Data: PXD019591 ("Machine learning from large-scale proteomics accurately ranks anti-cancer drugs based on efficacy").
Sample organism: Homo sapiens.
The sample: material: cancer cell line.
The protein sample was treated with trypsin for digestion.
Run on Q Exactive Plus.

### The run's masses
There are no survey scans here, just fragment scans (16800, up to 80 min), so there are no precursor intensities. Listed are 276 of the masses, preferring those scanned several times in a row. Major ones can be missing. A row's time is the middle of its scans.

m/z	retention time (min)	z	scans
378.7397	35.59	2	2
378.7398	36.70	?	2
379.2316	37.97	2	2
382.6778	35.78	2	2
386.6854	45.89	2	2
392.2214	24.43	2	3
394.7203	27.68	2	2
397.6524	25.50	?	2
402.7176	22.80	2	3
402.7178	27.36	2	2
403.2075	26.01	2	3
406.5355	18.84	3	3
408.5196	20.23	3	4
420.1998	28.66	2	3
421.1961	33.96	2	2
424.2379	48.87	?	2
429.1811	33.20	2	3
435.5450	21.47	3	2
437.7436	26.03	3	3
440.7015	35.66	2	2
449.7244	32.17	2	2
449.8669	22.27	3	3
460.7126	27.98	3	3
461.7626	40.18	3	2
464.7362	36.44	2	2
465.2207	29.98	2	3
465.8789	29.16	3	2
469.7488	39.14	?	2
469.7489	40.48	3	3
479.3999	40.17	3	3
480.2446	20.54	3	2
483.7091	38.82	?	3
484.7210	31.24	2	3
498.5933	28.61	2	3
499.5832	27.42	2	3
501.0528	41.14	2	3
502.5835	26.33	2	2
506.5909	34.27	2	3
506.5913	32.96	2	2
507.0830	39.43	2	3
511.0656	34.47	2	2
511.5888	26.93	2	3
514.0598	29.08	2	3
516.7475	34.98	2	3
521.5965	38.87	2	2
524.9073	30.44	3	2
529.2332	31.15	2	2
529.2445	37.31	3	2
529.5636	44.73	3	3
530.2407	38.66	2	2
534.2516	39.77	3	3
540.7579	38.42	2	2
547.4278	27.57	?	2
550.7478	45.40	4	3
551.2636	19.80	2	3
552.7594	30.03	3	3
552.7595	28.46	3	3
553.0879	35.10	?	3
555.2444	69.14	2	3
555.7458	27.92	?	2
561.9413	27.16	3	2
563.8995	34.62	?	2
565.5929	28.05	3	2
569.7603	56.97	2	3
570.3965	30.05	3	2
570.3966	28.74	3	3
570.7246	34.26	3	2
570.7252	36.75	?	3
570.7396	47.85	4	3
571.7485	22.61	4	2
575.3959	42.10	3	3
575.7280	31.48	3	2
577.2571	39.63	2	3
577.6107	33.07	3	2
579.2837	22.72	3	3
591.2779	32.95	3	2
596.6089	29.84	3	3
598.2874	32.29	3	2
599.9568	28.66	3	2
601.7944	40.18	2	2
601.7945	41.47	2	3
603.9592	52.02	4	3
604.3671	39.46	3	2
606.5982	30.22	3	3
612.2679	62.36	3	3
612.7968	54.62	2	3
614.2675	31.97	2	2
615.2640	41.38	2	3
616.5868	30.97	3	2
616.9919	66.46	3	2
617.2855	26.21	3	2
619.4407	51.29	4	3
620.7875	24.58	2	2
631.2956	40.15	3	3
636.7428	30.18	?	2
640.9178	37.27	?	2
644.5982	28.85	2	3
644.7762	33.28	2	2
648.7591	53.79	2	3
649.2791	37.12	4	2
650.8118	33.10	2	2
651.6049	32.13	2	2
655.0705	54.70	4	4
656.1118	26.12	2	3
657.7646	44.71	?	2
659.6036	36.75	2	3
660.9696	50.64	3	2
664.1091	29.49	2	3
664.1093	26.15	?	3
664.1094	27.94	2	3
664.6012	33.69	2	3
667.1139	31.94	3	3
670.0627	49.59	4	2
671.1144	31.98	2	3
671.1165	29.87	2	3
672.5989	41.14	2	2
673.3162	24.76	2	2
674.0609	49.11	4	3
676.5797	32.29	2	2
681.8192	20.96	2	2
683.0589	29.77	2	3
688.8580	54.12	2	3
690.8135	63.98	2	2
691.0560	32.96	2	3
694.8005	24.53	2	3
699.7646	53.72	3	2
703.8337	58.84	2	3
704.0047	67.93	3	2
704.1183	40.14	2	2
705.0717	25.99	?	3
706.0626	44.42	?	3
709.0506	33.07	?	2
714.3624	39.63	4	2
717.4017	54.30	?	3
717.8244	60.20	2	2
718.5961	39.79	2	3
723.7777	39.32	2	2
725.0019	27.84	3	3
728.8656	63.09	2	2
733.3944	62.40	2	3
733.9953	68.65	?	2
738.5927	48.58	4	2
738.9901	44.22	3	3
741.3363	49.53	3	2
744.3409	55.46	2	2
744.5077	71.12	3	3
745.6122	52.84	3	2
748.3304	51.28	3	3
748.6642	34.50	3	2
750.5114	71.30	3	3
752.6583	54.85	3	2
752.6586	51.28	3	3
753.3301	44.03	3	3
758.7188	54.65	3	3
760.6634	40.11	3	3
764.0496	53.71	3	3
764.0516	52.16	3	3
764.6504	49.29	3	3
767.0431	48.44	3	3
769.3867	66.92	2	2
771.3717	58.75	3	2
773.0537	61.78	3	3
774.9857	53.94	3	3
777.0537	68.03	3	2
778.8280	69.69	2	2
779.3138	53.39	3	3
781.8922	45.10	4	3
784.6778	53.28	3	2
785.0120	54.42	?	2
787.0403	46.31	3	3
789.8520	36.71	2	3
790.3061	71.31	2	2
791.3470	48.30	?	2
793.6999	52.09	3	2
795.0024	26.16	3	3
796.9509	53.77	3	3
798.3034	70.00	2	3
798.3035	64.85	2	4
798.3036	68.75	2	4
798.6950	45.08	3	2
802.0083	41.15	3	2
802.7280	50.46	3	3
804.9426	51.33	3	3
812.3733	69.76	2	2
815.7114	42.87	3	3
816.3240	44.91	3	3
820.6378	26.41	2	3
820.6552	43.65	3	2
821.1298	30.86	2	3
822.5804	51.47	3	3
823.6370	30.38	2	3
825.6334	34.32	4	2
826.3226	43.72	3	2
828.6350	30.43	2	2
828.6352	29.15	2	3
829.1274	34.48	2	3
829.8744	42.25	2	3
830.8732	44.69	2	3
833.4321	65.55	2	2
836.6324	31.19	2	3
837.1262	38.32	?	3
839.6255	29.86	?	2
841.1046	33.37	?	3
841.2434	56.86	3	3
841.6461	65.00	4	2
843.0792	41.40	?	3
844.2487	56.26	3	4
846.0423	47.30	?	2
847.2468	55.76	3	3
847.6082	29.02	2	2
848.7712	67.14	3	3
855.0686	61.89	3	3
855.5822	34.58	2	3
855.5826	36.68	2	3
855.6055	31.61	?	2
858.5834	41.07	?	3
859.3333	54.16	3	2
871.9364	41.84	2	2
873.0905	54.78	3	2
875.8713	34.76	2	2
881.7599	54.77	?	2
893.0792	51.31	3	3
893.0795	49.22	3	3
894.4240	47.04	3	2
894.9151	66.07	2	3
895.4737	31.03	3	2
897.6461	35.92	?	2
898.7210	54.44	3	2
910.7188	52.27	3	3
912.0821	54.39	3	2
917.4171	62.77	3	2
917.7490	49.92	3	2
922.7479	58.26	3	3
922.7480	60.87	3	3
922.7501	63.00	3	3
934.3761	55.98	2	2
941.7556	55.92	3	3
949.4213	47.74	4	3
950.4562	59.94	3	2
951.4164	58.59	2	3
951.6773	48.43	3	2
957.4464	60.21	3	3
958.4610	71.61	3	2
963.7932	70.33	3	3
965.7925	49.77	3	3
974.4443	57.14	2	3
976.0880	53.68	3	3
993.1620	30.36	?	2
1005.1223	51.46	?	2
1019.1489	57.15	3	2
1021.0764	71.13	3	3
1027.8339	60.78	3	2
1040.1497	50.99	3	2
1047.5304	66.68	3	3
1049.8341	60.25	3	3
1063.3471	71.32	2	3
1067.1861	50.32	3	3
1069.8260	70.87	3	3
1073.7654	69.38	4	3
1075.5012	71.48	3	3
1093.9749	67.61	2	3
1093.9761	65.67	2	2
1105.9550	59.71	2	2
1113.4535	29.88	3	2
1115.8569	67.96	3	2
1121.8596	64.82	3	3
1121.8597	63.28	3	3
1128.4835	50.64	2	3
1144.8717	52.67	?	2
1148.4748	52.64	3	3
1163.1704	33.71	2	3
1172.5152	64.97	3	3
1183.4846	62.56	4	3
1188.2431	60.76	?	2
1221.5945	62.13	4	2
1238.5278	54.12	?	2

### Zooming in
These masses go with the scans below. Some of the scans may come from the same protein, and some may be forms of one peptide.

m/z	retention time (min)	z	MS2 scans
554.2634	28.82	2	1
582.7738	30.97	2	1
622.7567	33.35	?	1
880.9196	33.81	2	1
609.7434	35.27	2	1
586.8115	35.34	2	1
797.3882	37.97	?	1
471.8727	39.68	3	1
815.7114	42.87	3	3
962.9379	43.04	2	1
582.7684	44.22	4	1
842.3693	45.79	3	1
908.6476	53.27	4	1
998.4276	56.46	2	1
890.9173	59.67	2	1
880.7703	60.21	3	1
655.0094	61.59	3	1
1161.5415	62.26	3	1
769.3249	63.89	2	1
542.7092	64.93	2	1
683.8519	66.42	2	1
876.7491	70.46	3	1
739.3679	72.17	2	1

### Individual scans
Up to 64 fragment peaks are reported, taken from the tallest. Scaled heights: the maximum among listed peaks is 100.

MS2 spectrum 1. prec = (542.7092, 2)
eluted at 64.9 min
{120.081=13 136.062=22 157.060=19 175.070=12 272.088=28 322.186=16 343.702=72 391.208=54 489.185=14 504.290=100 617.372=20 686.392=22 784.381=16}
Interpretation: SDS[Phospho]LLS[Phospho]FR
Conf.: fairly confident
Also possible: S[Phospho]DSLLS[Phospho]FR [doubtful]
Localization is not certain.
Annotation under the best match:
{120.081=13[imm(F)] 136.062=22[?] 157.060=19[?] 175.070=12[a2] 272.088=28[b3-H3PO4] 322.186=16[y2] 343.702=72[?] 391.208=54[y3-H3PO4] 489.185=14[y3] 504.290=100[y4-H3PO4] 617.372=20[y5-H3PO4] 686.392=22[?] 784.381=16[y6-H3PO4]}

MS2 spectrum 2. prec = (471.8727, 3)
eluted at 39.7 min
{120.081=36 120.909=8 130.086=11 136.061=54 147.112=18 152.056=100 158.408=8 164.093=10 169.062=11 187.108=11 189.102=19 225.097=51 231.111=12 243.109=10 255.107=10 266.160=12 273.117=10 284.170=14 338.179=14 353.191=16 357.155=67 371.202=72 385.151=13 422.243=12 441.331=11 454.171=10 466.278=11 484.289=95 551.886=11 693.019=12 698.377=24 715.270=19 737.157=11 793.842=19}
Interpretation: QGSFS[Phospho]EDVISHK
Conf.: tentative
Also possible: QGS[Phospho]FSEDVISHK [tentative]
Localization is not certain.
Annotation under the best match:
{120.081=36[imm(F)] 120.909=8[?] 130.086=11[y1-NH3] 136.061=54[?] 147.112=18[y1] 152.056=100[?] 158.408=8[?] 164.093=10[?] 169.062=11[b2-NH3] 187.108=11[?] 189.102=19[?] 225.097=51[?] 231.111=12[?] 243.109=10[?] 255.107=10[b3-H2O] 266.160=12[y2-H2O] 273.117=10[b3] 284.170=14[y2] 338.179=14[int. ISH] 353.191=16[y3-H2O] 357.155=67[?] 371.202=72[y3] 385.151=13[?] 422.243=12[?] 441.331=11[?] 454.171=10[?] 466.278=11[y4-H2O] 484.289=95[y4] 551.886=11[?] 693.019=12[?] 698.377=24[y6] 715.270=19[?] 737.157=11[?] 793.842=19[?]}

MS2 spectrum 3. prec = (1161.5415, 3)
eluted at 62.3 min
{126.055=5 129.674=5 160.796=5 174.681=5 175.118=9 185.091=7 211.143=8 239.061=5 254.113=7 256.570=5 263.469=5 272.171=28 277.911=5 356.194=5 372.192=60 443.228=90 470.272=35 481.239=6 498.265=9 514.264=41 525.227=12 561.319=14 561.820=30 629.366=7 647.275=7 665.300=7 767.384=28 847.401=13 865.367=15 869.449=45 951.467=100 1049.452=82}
Interpretation: [Gln->pyro-Glu]-QFIAAQNLGPASGHGTPASSPSSSSLPSPMS[Phospho]PTPR
Conf.: fairly confident
Annotation:
{126.055=5[?] 129.674=5[?] 160.796=5[?] 174.681=5[?] 175.118=9[y1] 185.091=7[int. SP] 211.143=8[int. LP] 239.061=5[?] 254.113=7[?] 256.570=5[?] 263.469=5[?] 272.171=28[y2] 277.911=5[?] 356.194=5[y3-NH3] 372.192=60[b3] 443.228=90[b4] 470.272=35[y4] 481.239=6[?] 498.265=9[?] 514.264=41[b5] 525.227=12[y9 2+] 561.319=14[?] 561.820=30[?] 629.366=7[?] 647.275=7[?] 665.300=7[?] 767.384=28[?] 847.401=13[?] 865.367=15[y7] 869.449=45[b8] 951.467=100[y9-H3PO4] 1049.452=82[y9]}

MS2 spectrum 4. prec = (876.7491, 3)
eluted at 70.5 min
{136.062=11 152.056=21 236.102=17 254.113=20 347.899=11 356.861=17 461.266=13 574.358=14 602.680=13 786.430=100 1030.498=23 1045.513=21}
Interpretation: YDLES[Phospho]ASAILPSSAIEDPDLGSLGK
Conf.: doubtful
Also possible: YDLESAS[Phospho]AILPSSAIEDPDLGSLGK [doubtful]; YDLESASAILPSS[Phospho]AIEDPDLGSLGK [doubtful]; YDLESASAILPS[Phospho]SAIEDPDLGSLGK [doubtful]
Localization is not certain.
Annotation under the best match:
{136.062=11[?] 152.056=21[?] 236.102=17[?] 254.113=20[?] 347.899=11[?] 356.861=17[?] 461.266=13[y5] 574.358=14[y6] 602.680=13[?] 786.430=100[y8] 1030.498=23[y10] 1045.513=21[b10-H3PO4]}

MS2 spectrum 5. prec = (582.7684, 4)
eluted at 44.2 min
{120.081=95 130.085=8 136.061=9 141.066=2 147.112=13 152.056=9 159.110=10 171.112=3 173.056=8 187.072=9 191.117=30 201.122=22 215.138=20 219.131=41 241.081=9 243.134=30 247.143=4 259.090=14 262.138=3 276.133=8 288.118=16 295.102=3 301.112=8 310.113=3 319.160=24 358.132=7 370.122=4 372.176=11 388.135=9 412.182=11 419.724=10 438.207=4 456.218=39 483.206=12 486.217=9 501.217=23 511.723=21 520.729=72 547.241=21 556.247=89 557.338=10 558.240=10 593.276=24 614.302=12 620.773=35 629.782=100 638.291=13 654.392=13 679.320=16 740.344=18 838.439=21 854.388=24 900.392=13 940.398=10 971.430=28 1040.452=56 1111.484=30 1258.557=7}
Interpretation: IEEELGDNAVFAGENFHHGDK
Conf.: confident
Annotation:
{120.081=95[imm(F)] 130.085=8[y1-NH3] 136.061=9[?] 141.066=2[?] 147.112=13[y1] 152.056=9[?] 159.110=10[?] 171.112=3[int. LG] 173.056=8[int. GD] 187.072=9[int. GE] 191.117=30[?] 201.122=22[?] 215.138=20[a2] 219.131=41[?] 241.081=9[int. EE-H2O] 243.134=30[b2] 247.143=4[int. VF] 259.090=14[int. EE] 262.138=3[y2] 276.133=8[int. FAG] 288.118=16[?] 295.102=3[?] 301.112=8[int. DNA] 310.113=3[int. HGD] 319.160=24[y3] 358.132=7[int. GDNA] 370.122=4[int. EEE-H2O] 372.176=11[b3] 388.135=9[int. EEE] 412.182=11[?] 419.724=10[?] 438.207=4[y4-H2O] 456.218=39[y4] 483.206=12[b4-H2O] 486.217=9[?] 501.217=23[b4] 511.723=21[y9-H2O 2+] 520.729=72[y9 2+] 547.241=21[y10-H2O 2+] 556.247=89[y10 2+] 557.338=10[?] 558.240=10[?] 593.276=24[y5] 614.302=12[b5] 620.773=35[y11-H2O 2+] 629.782=100[y11 2+] 638.291=13[?] 654.392=13[?] 679.320=16[y12 2+] 740.344=18[y6] 838.439=21[?] 854.388=24[y7] 900.392=13[b8] 940.398=10[?] 971.430=28[b9] 1040.452=56[y9] 1111.484=30[y10] 1258.557=7[y11]}

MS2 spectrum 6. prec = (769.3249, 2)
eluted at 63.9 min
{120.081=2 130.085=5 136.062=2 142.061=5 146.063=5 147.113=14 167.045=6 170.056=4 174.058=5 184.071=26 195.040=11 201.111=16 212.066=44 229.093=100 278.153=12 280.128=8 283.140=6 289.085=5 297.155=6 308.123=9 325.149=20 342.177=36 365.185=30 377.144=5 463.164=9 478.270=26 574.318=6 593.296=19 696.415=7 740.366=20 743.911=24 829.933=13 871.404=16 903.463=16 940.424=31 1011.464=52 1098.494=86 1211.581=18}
Interpretation: NNLSAS[Phospho]MFDLSMK
Conf.: confident
Annotation:
{120.081=2[imm(F)] 130.085=5[y1-NH3] 136.062=2[?] 142.061=5[?] 146.063=5[?] 147.113=14[y1] 167.045=6[?] 170.056=4[?] 174.058=5[?] 184.071=26[?] 195.040=11[?] 201.111=16[?] 212.066=44[b2-NH3] 229.093=100[b2] 278.153=12[y2] 280.128=8[?] 283.140=6[?] 289.085=5[?] 297.155=6[?] 308.123=9[?] 325.149=20[b3-NH3] 342.177=36[b3] 365.185=30[y3] 377.144=5[?] 463.164=9[?] 478.270=26[y4] 574.318=6[?] 593.296=19[y5] 696.415=7[?] 740.366=20[y6] 743.911=24[?] 829.933=13[?] 871.404=16[y7] 903.463=16[?] 940.424=31[y8-H3PO4] 1011.464=52[y9-H3PO4] 1098.494=86[y10-H3PO4] 1211.581=18[y11-H3PO4]}

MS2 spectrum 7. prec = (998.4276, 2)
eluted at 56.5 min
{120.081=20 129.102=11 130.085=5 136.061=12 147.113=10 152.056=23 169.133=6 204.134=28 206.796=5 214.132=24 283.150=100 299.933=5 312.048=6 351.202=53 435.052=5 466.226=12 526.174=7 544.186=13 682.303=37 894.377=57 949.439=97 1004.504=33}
Interpretation: RGS[Phospho]PSAAFTFPDTDDFGK
Conf.: fairly confident
Annotation:
{120.081=20[imm(F)] 129.102=11[y1-H2O] 130.085=5[y1-NH3] 136.061=12[?] 147.113=10[y1] 152.056=23[?] 169.133=6[?] 204.134=28[y2] 206.796=5[?] 214.132=24[b2] 283.150=100[b3-H3PO4] 299.933=5[?] 312.048=6[?] 351.202=53[y3] 435.052=5[?] 466.226=12[y4] 526.174=7[?] 544.186=13[int. PDTDD] 682.303=37[y6] 894.377=57[y8] 949.439=97[precursor-H3PO4 2+] 1004.504=33[b10-H3PO4]}

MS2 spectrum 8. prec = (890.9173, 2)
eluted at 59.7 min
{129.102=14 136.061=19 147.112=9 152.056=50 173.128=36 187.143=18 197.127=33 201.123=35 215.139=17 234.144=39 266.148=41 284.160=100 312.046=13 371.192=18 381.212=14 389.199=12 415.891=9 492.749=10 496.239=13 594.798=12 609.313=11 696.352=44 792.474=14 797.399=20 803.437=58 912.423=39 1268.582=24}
Interpretation: ITSLS[Phospho]SSLDTSLDFSK
Conf.: tentative
Also possible: ITSLSS[Phospho]SLDTSLDFSK [doubtful]; ITSLSSS[Phospho]LDTSLDFSK [doubtful]
Localization is not certain.
Annotation under the best match:
{129.102=14[y1-H2O] 136.061=19[?] 147.112=9[y1] 152.056=50[?] 173.128=36[int. SL-CO] 187.143=18[a2] 197.127=33[b2-H2O] 201.123=35[int. SL] 215.139=17[b2] 234.144=39[y2] 266.148=41[?] 284.160=100[b3-H2O] 312.046=13[?] 371.192=18[?] 381.212=14[y3] 389.199=12[?] 415.891=9[?] 492.749=10[?] 496.239=13[y4] 594.798=12[?] 609.313=11[y5] 696.352=44[y6] 792.474=14[?] 797.399=20[y7] 803.437=58[?] 912.423=39[y8] 1268.582=24[y12-H3PO4]}

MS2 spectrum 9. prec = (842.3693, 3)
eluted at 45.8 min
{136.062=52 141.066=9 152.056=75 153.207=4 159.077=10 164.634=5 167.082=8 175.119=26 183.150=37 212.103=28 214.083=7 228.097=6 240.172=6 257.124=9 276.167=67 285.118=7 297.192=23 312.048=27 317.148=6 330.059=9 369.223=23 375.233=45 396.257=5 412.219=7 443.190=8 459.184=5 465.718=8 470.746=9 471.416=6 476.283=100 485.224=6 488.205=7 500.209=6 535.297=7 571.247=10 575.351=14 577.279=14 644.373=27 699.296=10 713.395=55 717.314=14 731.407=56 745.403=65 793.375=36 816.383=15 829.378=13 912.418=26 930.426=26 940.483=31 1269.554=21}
Interpretation: ASASGSGAQVGGPISSGS[Phospho]SASS[Phospho]VTVTR
Conf.: doubtful
Also possible: ASASGSGAQVGGPISSGSS[Phospho]ASS[Phospho]VTVTR [doubtful]; ASASGSGAQVGGPISS[Phospho]GSSASS[Phospho]VTVTR [doubtful]; ASASGSGAQVGGPIS[Phospho]SGSSASS[Phospho]VTVTR [doubtful]
Localization is not certain.
Annotation under the best match:
{136.062=52[?] 141.066=9[b2-H2O] 152.056=75[?] 153.207=4[?] 159.077=10[b2] 164.634=5[?] 167.082=8[?] 175.119=26[y1] 183.150=37[?] 212.103=28[b3-H2O] 214.083=7[?] 228.097=6[?] 240.172=6[?] 257.124=9[int. GAQ] 276.167=67[y2] 285.118=7[?] 297.192=23[?] 312.048=27[?] 317.148=6[b4] 330.059=9[?] 369.223=23[?] 375.233=45[y3] 396.257=5[?] 412.219=7[?] 443.190=8[b6-H2O] 459.184=5[?] 465.718=8[?] 470.746=9[?] 471.416=6[?] 476.283=100[y4] 485.224=6[y9-H2O 2+] 488.205=7[?] 500.209=6[b7-H2O] 535.297=7[?] 571.247=10[b8-H2O] 575.351=14[y5] 577.279=14[?] 644.373=27[y6-H3PO4] 699.296=10[?] 713.395=55[?] 717.314=14[b9] 731.407=56[y7-H3PO4] 745.403=65[?] 793.375=36[?] 816.383=15[b10] 829.378=13[y7] 912.418=26[b12-H2O] 930.426=26[b12] 940.483=31[?] 1269.554=21[?]}

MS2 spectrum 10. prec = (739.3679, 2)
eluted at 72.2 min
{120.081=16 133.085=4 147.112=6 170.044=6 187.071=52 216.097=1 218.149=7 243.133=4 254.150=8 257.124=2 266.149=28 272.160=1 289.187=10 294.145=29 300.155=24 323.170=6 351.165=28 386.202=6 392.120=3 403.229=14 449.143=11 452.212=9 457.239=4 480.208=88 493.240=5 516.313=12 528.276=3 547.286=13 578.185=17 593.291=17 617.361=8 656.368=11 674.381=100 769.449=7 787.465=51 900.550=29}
Interpretation: [Gln->pyro-Glu]-QS[Phospho]LGELIGTLNAAK
Conf.: confident
Annotation:
{120.081=16[?] 133.085=4[?] 147.112=6[y1] 170.044=6[?] 187.071=52[int. GE] 216.097=1[?] 218.149=7[y2] 243.133=4[int. EL] 254.150=8[?] 257.124=2[int. NAA] 266.149=28[?] 272.160=1[y3-NH3] 289.187=10[y3] 294.145=29[b3-H3PO4] 300.155=24[int. LGE] 323.170=6[?] 351.165=28[b4-H3PO4] 386.202=6[y4-NH3] 392.120=3[b3] 403.229=14[y4] 449.143=11[b4] 452.212=9[?] 457.239=4[?] 480.208=88[b5-H3PO4] 493.240=5[?] 516.313=12[y5] 528.276=3[?] 547.286=13[?] 578.185=17[b5] 593.291=17[b6-H3PO4] 617.361=8[y6] 656.368=11[y7-H2O] 674.381=100[y7] 769.449=7[y8-H2O] 787.465=51[y8] 900.550=29[y9]}

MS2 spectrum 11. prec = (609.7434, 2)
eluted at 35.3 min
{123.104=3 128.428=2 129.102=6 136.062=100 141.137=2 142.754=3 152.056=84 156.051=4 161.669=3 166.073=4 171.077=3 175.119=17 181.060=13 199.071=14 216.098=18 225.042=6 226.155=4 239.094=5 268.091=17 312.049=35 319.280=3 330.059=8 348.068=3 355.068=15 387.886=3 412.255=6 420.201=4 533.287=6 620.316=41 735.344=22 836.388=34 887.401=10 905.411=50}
Interpretation: SQS[Phospho]TDSLNMR
Conf.: confident
Annotation:
{123.104=3[?] 128.428=2[?] 129.102=6[?] 136.062=100[?] 141.137=2[?] 142.754=3[?] 152.056=84[?] 156.051=4[?] 161.669=3[?] 166.073=4[?] 171.077=3[?] 175.119=17[y1] 181.060=13[?] 199.071=14[b2-NH3] 216.098=18[b2] 225.042=6[?] 226.155=4[?] 239.094=5[?] 268.091=17[?] 312.049=35[?] 319.280=3[?] 330.059=8[?] 348.068=3[?] 355.068=15[?] 387.886=3[?] 412.255=6[?] 420.201=4[y3] 533.287=6[y4] 620.316=41[y5] 735.344=22[y6] 836.388=34[y7] 887.401=10[?] 905.411=50[y8-H3PO4]}

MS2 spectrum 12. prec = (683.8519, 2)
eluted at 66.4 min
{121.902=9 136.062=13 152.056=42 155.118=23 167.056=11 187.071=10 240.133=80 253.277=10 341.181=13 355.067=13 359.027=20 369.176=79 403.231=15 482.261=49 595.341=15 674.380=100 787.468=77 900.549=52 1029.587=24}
Relative to scan 10, the neutral mass is about 111.03 Da lighter. Recurring here: that scan's y4, y7, y8 and y9.
Interpretation: S[Phospho]LGELIGTLNAAK
Conf.: fairly confident
Annotation:
{121.902=9[?] 136.062=13[?] 152.056=42[?] 155.118=23[?] 167.056=11[?] 187.071=10[int. GE] 240.133=80[b3-H3PO4] 253.277=10[?] 341.181=13[?] 355.067=13[?] 359.027=20[?] 369.176=79[b4-H3PO4] 403.231=15[y4] 482.261=49[b5-H3PO4] 595.341=15[b6-H3PO4] 674.380=100[y7] 787.468=77[y8] 900.549=52[y9] 1029.587=24[y10]}

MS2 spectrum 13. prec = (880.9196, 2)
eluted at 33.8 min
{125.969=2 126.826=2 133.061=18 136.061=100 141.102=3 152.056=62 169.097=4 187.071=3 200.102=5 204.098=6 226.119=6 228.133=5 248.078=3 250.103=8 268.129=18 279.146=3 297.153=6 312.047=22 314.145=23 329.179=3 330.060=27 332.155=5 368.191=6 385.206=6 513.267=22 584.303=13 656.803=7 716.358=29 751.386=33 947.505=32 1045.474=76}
Interpretation: APQAGSRT[Phospho]PVPSTVQAN
Conf.: leaning
Also possible: APQAGS[Phospho]RTPVPSTVQAN [doubtful]
Localization is not certain.
Annotation under the best match:
{125.969=2[?] 126.826=2[?] 133.061=18[y1] 136.061=100[?] 141.102=3[a2] 152.056=62[?] 169.097=4[b2] 187.071=3[y2-NH3] 200.102=5[int. QA] 204.098=6[y2] 226.119=6[int. PQ] 228.133=5[int. VQ] 248.078=3[?] 250.103=8[?] 268.129=18[?] 279.146=3[b3-H2O] 297.153=6[b3] 312.047=22[?] 314.145=23[y3-H2O] 329.179=3[int. TVQ] 330.060=27[?] 332.155=5[y3] 368.191=6[b4] 385.206=6[int. VPST] 513.267=22[int. PSTVQ] 584.303=13[int. PSTVQA] 656.803=7[b13-H2O 2+] 716.358=29[y7] 751.386=33[b8-H3PO4] 947.505=32[b10-H3PO4] 1045.474=76[b10]}

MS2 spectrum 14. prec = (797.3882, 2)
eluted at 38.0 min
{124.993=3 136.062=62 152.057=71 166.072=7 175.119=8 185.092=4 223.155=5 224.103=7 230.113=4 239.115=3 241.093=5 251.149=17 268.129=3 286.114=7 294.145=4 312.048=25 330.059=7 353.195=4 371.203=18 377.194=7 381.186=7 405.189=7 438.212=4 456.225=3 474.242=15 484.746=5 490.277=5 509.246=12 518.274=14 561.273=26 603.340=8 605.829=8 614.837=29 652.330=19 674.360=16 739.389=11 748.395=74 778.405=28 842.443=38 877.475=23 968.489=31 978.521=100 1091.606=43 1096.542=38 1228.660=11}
Interpretation: S[Phospho]PTHLTVSSTNTLR
Conf.: leaning
Also possible: SPT[Phospho]HLTVSSTNTLR [doubtful]
Localization is not certain.
Annotation under the best match:
{124.993=3[?] 136.062=62[?] 152.057=71[?] 166.072=7[?] 175.119=8[y1] 185.092=4[?] 223.155=5[int. HL-CO] 224.103=7[?] 230.113=4[?] 239.115=3[int. TH] 241.093=5[?] 251.149=17[int. HL] 268.129=3[b3-H3PO4] 286.114=7[?] 294.145=4[?] 312.048=25[?] 330.059=7[?] 353.195=4[?] 371.203=18[?] 377.194=7[?] 381.186=7[?] 405.189=7[b4-H3PO4] 438.212=4[?] 456.225=3[?] 474.242=15[?] 484.746=5[?] 490.277=5[?] 509.246=12[?] 518.274=14[b5-H3PO4] 561.273=26[?] 603.340=8[?] 605.829=8[y11-H2O 2+] 614.837=29[y11 2+] 652.330=19[?] 674.360=16[?] 739.389=11[?] 748.395=74[precursor-H3PO4 2+] 778.405=28[y7] 842.443=38[?] 877.475=23[y8] 968.489=31[?] 978.521=100[y9] 1091.606=43[y10] 1096.542=38[?] 1228.660=11[y11]}

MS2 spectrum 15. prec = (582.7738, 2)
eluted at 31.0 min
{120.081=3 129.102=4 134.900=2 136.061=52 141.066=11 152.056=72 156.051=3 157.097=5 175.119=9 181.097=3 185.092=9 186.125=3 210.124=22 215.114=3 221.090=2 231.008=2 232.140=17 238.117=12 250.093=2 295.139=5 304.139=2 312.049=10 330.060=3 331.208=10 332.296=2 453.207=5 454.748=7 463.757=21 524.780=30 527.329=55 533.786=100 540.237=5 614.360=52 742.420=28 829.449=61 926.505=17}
Interpretation: GT[Phospho]PSQSPVVGR
Conf.: confident
Annotation:
{120.081=3[?] 129.102=4[int. VG-CO] 134.900=2[?] 136.061=52[?] 141.066=11[b2-H3PO4] 152.056=72[?] 156.051=3[?] 157.097=5[int. VG] 175.119=9[y1] 181.097=3[?] 185.092=9[int. PS] 186.125=3[?] 210.124=22[?] 215.114=3[y2-NH3] 221.090=2[?] 231.008=2[?] 232.140=17[y2] 238.117=12[b3-H3PO4] 250.093=2[?] 295.139=5[?] 304.139=2[?] 312.049=10[?] 330.060=3[?] 331.208=10[y3] 332.296=2[?] 453.207=5[b5-H3PO4] 454.748=7[y9-H2O 2+] 463.757=21[y9 2+] 524.780=30[?] 527.329=55[y5] 533.786=100[precursor-H3PO4 2+] 540.237=5[b6-H3PO4] 614.360=52[y6] 742.420=28[y7] 829.449=61[y8] 926.505=17[y9]}

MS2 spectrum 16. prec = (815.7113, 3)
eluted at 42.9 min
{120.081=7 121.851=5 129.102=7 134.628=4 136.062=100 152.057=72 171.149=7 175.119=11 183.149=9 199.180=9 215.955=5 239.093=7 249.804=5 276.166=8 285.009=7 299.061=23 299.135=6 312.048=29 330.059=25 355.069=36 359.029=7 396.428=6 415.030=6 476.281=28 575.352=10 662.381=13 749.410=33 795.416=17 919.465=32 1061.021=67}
Interpretation: ASASGSGAQVGGPISSGSS[Phospho]ASSVTVTR
Conf.: doubtful
Also possible: ASASGSGAQVGGPISSGS[Phospho]SASSVTVTR [doubtful]; ASASGSGAQVGGPISS[Phospho]GSSASSVTVTR [doubtful]; ASASGSGAQVGGPIS[Phospho]SGSSASSVTVTR [doubtful]
Localization is not certain.
Annotation under the best match:
{120.081=7[?] 121.851=5[?] 129.102=7[?] 134.628=4[?] 136.062=100[?] 152.057=72[?] 171.149=7[?] 175.119=11[y1] 183.149=9[?] 199.180=9[?] 215.955=5[?] 239.093=7[?] 249.804=5[?] 276.166=8[y2] 285.009=7[?] 299.061=23[?] 299.135=6[b4-H2O] 312.048=29[?] 330.059=25[?] 355.069=36[?] 359.029=7[?] 396.428=6[?] 415.030=6[?] 476.281=28[y4] 575.352=10[y5] 662.381=13[y6] 749.410=33[y7] 795.416=17[?] 919.465=32[?] 1061.021=67[?]}

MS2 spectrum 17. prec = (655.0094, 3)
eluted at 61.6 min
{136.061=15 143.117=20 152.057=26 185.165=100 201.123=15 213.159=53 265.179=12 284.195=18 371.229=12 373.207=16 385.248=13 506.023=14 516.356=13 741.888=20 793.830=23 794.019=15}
Interpretation: VLAVSLINEALDKGS[Phospho]PEK
Conf.: tentative
Also possible: VLAVS[Phospho]LINEALDKGSPEK [doubtful]
Localization is not certain.
Annotation under the best match:
{136.061=15[?] 143.117=20[?] 152.057=26[?] 185.165=100[a2] 201.123=15[int. SL] 213.159=53[b2] 265.179=12[?] 284.195=18[b3] 371.229=12[int. LAVS] 373.207=16[y3] 385.248=13[?] 506.023=14[?] 516.356=13[?] 741.888=20[y14-H3PO4 2+] 793.830=23[?] 794.019=15[?]}

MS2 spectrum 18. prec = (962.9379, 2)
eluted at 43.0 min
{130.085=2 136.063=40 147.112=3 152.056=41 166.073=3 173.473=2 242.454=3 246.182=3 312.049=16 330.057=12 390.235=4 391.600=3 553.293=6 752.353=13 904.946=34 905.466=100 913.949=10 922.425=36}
Interpretation: LSLEGDHST[Phospho]PPSAYGSVK
Conf.: leaning
Also possible: LSLEGDHS[Phospho]TPPSAYGSVK [doubtful]
Localization is not certain.
Annotation under the best match:
{130.085=2[y1-NH3] 136.063=40[?] 147.112=3[y1] 152.056=41[?] 166.073=3[?] 173.473=2[?] 242.454=3[?] 246.182=3[y2] 312.049=16[?] 330.057=12[?] 390.235=4[y4] 391.600=3[?] 553.293=6[y5] 752.353=13[b7] 904.946=34[?] 905.466=100[y9] 913.949=10[precursor-H3PO4 2+] 922.425=36[b9-H3PO4]}

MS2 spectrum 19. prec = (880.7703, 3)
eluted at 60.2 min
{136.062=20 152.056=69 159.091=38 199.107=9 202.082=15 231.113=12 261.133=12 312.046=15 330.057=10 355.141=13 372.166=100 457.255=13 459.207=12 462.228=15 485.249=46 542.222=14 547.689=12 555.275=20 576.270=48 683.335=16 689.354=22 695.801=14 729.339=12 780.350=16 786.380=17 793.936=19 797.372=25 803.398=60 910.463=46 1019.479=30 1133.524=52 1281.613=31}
Interpretation: WGQLPTQLDQNLLNSENLNNNSK
Conf.: fairly confident
Annotation:
{136.062=20[?] 152.056=69[?] 159.091=38[imm(W)] 199.107=9[int. PT] 202.082=15[int. NS] 231.113=12[?] 261.133=12[?] 312.046=15[?] 330.057=10[?] 355.141=13[b3-NH3] 372.166=100[b3] 457.255=13[a4] 459.207=12[?] 462.228=15[y4] 485.249=46[b4] 542.222=14[?] 547.689=12[?] 555.275=20[int. PTQLD] 576.270=48[y5] 683.335=16[int. PTQLDQ] 689.354=22[y6] 695.801=14[?] 729.339=12[?] 780.350=16[?] 786.380=17[y7-NH3] 793.936=19[?] 797.372=25[?] 803.398=60[y7] 910.463=46[?] 1019.479=30[y9] 1133.524=52[y10] 1281.613=31[b11]}

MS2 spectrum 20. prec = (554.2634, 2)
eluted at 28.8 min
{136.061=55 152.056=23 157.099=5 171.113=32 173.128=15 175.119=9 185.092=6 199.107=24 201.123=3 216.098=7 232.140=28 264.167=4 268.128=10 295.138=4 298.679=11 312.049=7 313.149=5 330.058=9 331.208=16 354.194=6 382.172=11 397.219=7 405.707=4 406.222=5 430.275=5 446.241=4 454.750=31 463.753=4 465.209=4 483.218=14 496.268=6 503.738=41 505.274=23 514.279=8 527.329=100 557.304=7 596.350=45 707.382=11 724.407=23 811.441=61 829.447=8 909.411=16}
Relative to scan 15, the neutral mass is about 57.02 Da lighter. Recurring here: that scan's y1, y2, y3 and y5.
Interpretation: TPSQS[Phospho]PVVGR
Conf.: confident
Annotation:
{136.061=55[?] 152.056=23[?] 157.099=5[int. VG] 171.113=32[a2] 173.128=15[?] 175.119=9[y1] 185.092=6[int. PS] 199.107=24[b2] 201.123=3[?] 216.098=7[int. SQ] 232.140=28[y2] 264.167=4[y5 2+] 268.128=10[b3-H2O] 295.138=4[int. PSQ-H2O] 298.679=11[y6-H3PO4 2+] 312.049=7[?] 313.149=5[int. PSQ] 330.058=9[?] 331.208=16[y3] 354.194=6[?] 382.172=11[?] 397.219=7[?] 405.707=4[?] 406.222=5[y8-H3PO4 2+] 430.275=5[y4] 446.241=4[?] 454.750=31[y9-H3PO4 2+] 463.753=4[?] 465.209=4[?] 483.218=14[b5-H3PO4] 496.268=6[?] 503.738=41[y9 2+] 505.274=23[precursor-H3PO4 2+] 514.279=8[?] 527.329=100[y5] 557.304=7[?] 596.350=45[y6-H3PO4] 707.382=11[?] 724.407=23[y7-H3PO4] 811.441=61[y8-H3PO4] 829.447=8[?] 909.411=16[y8]}

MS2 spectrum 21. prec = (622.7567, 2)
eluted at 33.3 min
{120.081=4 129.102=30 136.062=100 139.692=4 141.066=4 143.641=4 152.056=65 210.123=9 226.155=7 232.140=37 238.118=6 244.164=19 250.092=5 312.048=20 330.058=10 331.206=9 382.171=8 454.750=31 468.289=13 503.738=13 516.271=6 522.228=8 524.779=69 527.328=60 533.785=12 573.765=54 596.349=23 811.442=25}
Against scan 15, this peptide measures about 79.97 Da heavier. The peaks in common include scan 15's y2, y3 and y5. Shifted by that mass, divided by the ion's charge: that scan's y9 2+ to 503.738.
Interpretation: GT[Phospho]PSQS[Phospho]PVVGR
Conf.: confident
Annotation:
{120.081=4[?] 129.102=30[?] 136.062=100[?] 139.692=4[?] 141.066=4[b2-H3PO4] 143.641=4[?] 152.056=65[?] 210.123=9[?] 226.155=7[?] 232.140=37[y2] 238.118=6[b3-H3PO4] 244.164=19[?] 250.092=5[?] 312.048=20[?] 330.058=10[?] 331.206=9[y3] 382.171=8[?] 454.750=31[y9-H3PO4 2+] 468.289=13[?] 503.738=13[y9 2+] 516.271=6[?] 522.228=8[?] 524.779=69[?] 527.328=60[y5] 533.785=12[?] 573.765=54[precursor-H3PO4 2+] 596.349=23[y6-H3PO4] 811.442=25[y8-H3PO4]}

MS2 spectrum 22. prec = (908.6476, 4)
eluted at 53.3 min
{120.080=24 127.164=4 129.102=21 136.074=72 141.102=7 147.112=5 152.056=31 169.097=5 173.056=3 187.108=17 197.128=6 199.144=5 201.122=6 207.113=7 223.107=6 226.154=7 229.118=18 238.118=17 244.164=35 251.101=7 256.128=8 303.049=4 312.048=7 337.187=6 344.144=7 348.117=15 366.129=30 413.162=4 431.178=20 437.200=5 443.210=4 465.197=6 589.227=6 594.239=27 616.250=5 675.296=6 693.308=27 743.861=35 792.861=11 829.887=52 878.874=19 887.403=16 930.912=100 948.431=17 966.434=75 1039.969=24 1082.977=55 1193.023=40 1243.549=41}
Interpretation: YSDVEVPASVTGYSFASDGDSGTC[Carbamidomethyl]S[Phospho]PLRHSFQK
Conf.: tentative
Also possible: YSDVEVPASVTGYSFASDGDSGTC[Carbamidomethyl]SPLRHS[Phospho]FQK [doubtful]; YSDVEVPASVTGYSFASDGDS[Phospho]GTC[Carbamidomethyl]SPLRHSFQK [doubtful]; YSDVEVPASVTGYSFASDGDSGT[Phospho]C[Carbamidomethyl]SPLRHSFQK [doubtful]
Localization is not certain.
Annotation under the best match:
{120.080=24[imm(F)] 127.164=4[?] 129.102=21[y1-H2O] 136.074=72[imm(Y)] 141.102=7[int. PA-CO] 147.112=5[y1] 152.056=31[?] 169.097=5[int. PA] 173.056=3[int. DG] 187.108=17[int. SV] 197.128=6[int. VP] 199.144=5[?] 201.122=6[int. VT] 207.113=7[?] 223.107=6[a2] 226.154=7[?] 229.118=18[int. VE] 238.118=17[int. PAS-H2O] 244.164=35[?] 251.101=7[b2] 256.128=8[int. PAS] 303.049=4[?] 312.048=7[?] 337.187=6[?] 344.144=7[int. DVE] 348.117=15[b3-H2O] 366.129=30[b3] 413.162=4[?] 431.178=20[int. SDVE] 437.200=5[a4] 443.210=4[int. DVEV] 465.197=6[b4] 589.227=6[?] 594.239=27[b5] 616.250=5[?] 675.296=6[b6-H2O] 693.308=27[b6] 743.861=35[y13-H3PO4 2+] 792.861=11[?] 829.887=52[y15-H3PO4 2+] 878.874=19[y15 2+] 887.403=16[y16-H3PO4 2+] 930.912=100[y17-H3PO4 2+] 948.431=17[b9] 966.434=75[y18-H3PO4 2+] 1039.969=24[y19-H3PO4 2+] 1082.977=55[?] 1193.023=40[?] 1243.549=41[?]}

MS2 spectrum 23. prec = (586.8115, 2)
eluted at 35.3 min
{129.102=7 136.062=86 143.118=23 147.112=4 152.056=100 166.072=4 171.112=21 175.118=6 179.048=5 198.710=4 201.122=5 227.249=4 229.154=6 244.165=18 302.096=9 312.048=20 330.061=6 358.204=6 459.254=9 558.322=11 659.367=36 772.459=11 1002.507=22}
Interpretation: VADDLTVTNPK
Conf.: confident
Annotation:
{129.102=7[y1-H2O] 136.062=86[?] 143.118=23[a2] 147.112=4[y1] 152.056=100[?] 166.072=4[?] 171.112=21[b2] 175.118=6[?] 179.048=5[?] 198.710=4[?] 201.122=5[?] 227.249=4[?] 229.154=6[?] 244.165=18[y2] 302.096=9[int. ADD] 312.048=20[?] 330.061=6[?] 358.204=6[y3] 459.254=9[y4] 558.322=11[y5] 659.367=36[y6] 772.459=11[y7] 1002.507=22[y9]}

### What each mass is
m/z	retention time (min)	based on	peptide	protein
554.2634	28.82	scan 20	TPSQS[Phospho]PVVGR	AGFG1
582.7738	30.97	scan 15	GT[Phospho]PSQSPVVGR	AGFG1
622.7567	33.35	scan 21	GT[Phospho]PSQS[Phospho]PVVGR	AGFG1
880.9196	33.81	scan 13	APQAGSRT[Phospho]PVPSTVQAN (site uncertain)	CDC42EP1
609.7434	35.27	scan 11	SQS[Phospho]TDSLNMR	ARHGEF2
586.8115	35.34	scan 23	VADDLTVTNPK	ENO1 of Saccharomyces cerevisiae, a contaminant
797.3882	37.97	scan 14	S[Phospho]PTHLTVSSTNTLR (site uncertain)	JMJD1C
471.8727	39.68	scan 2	QGSFS[Phospho]EDVISHK (site uncertain)	MACF1
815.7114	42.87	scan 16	ASASGSGAQVGGPISSGSS[Phospho]ASSVTVTR (only a guess)	LMNA, if the peptide is right
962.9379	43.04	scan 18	LSLEGDHST[Phospho]PPSAYGSVK (site uncertain)	ANXA2 (or a close relative)
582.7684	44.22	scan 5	IEEELGDNAVFAGENFHHGDK	ENO1 of Saccharomyces cerevisiae, a contaminant
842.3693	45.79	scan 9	ASASGSGAQVGGPISSGS[Phospho]SASS[Phospho]VTVTR (site uncertain)	LMNA
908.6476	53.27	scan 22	YSDVEVPASVTGYSFASDGDSGTC[Carbamidomethyl]S[Phospho]PLRHSFQK (site uncertain)	ADD1
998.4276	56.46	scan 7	RGS[Phospho]PSAAFTFPDTDDFGK	TTC7A
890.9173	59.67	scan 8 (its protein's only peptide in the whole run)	ITSLS[Phospho]SSLDTSLDFSK (site uncertain)	UVRAG (rests on one peptide)
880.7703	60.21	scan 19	WGQLPTQLDQNLLNSENLNNNSK	SSH1
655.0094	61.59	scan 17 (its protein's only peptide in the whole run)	VLAVSLINEALDKGS[Phospho]PEK (uncertain)	IQGAP3, if the peptide is right (rests on one peptide)
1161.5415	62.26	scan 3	[Gln->pyro-Glu]-QFIAAQNLGPASGHGTPASSPSSSSLPSPMS[Phospho]PTPR	PALLD
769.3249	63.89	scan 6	NNLSAS[Phospho]MFDLSMK	RAB11FIP5
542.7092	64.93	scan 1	SDS[Phospho]LLS[Phospho]FR (site uncertain)	CDC42EP1
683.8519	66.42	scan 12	S[Phospho]LGELIGTLNAAK	TPI1
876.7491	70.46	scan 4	YDLES[Phospho]ASAILPSSAIEDPDLGSLGK (only a guess)	RAB11FIP5, if the peptide is right
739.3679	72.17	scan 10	[Gln->pyro-Glu]-QS[Phospho]LGELIGTLNAAK	TPI1

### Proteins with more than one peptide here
- Scans 1 and 13: 2 peptides of Cdc42 effector protein 1 (CDC42EP1, Q00587). These scans cover residues 190-197 and 360-376 of its 391 residues.
- Scans 5 and 23: 2 peptides of Enolase 1 (ENO1, P00924, Saccharomyces cerevisiae), a common contaminant. These scans cover residues 319-329 and 416-436 of its 437 residues.
- Scans 10 and 12: 2 peptides of Triosephosphate isomerase (TPI1, P60174). These scans cover residues 20-33 of its 249 residues.
- Scans 15, 20 and 21: 2 peptides of Arf-GAP domain and FG repeat-containing protein 1 (AGFG1, P52594). These scans cover residues 176-186 of its 562 residues.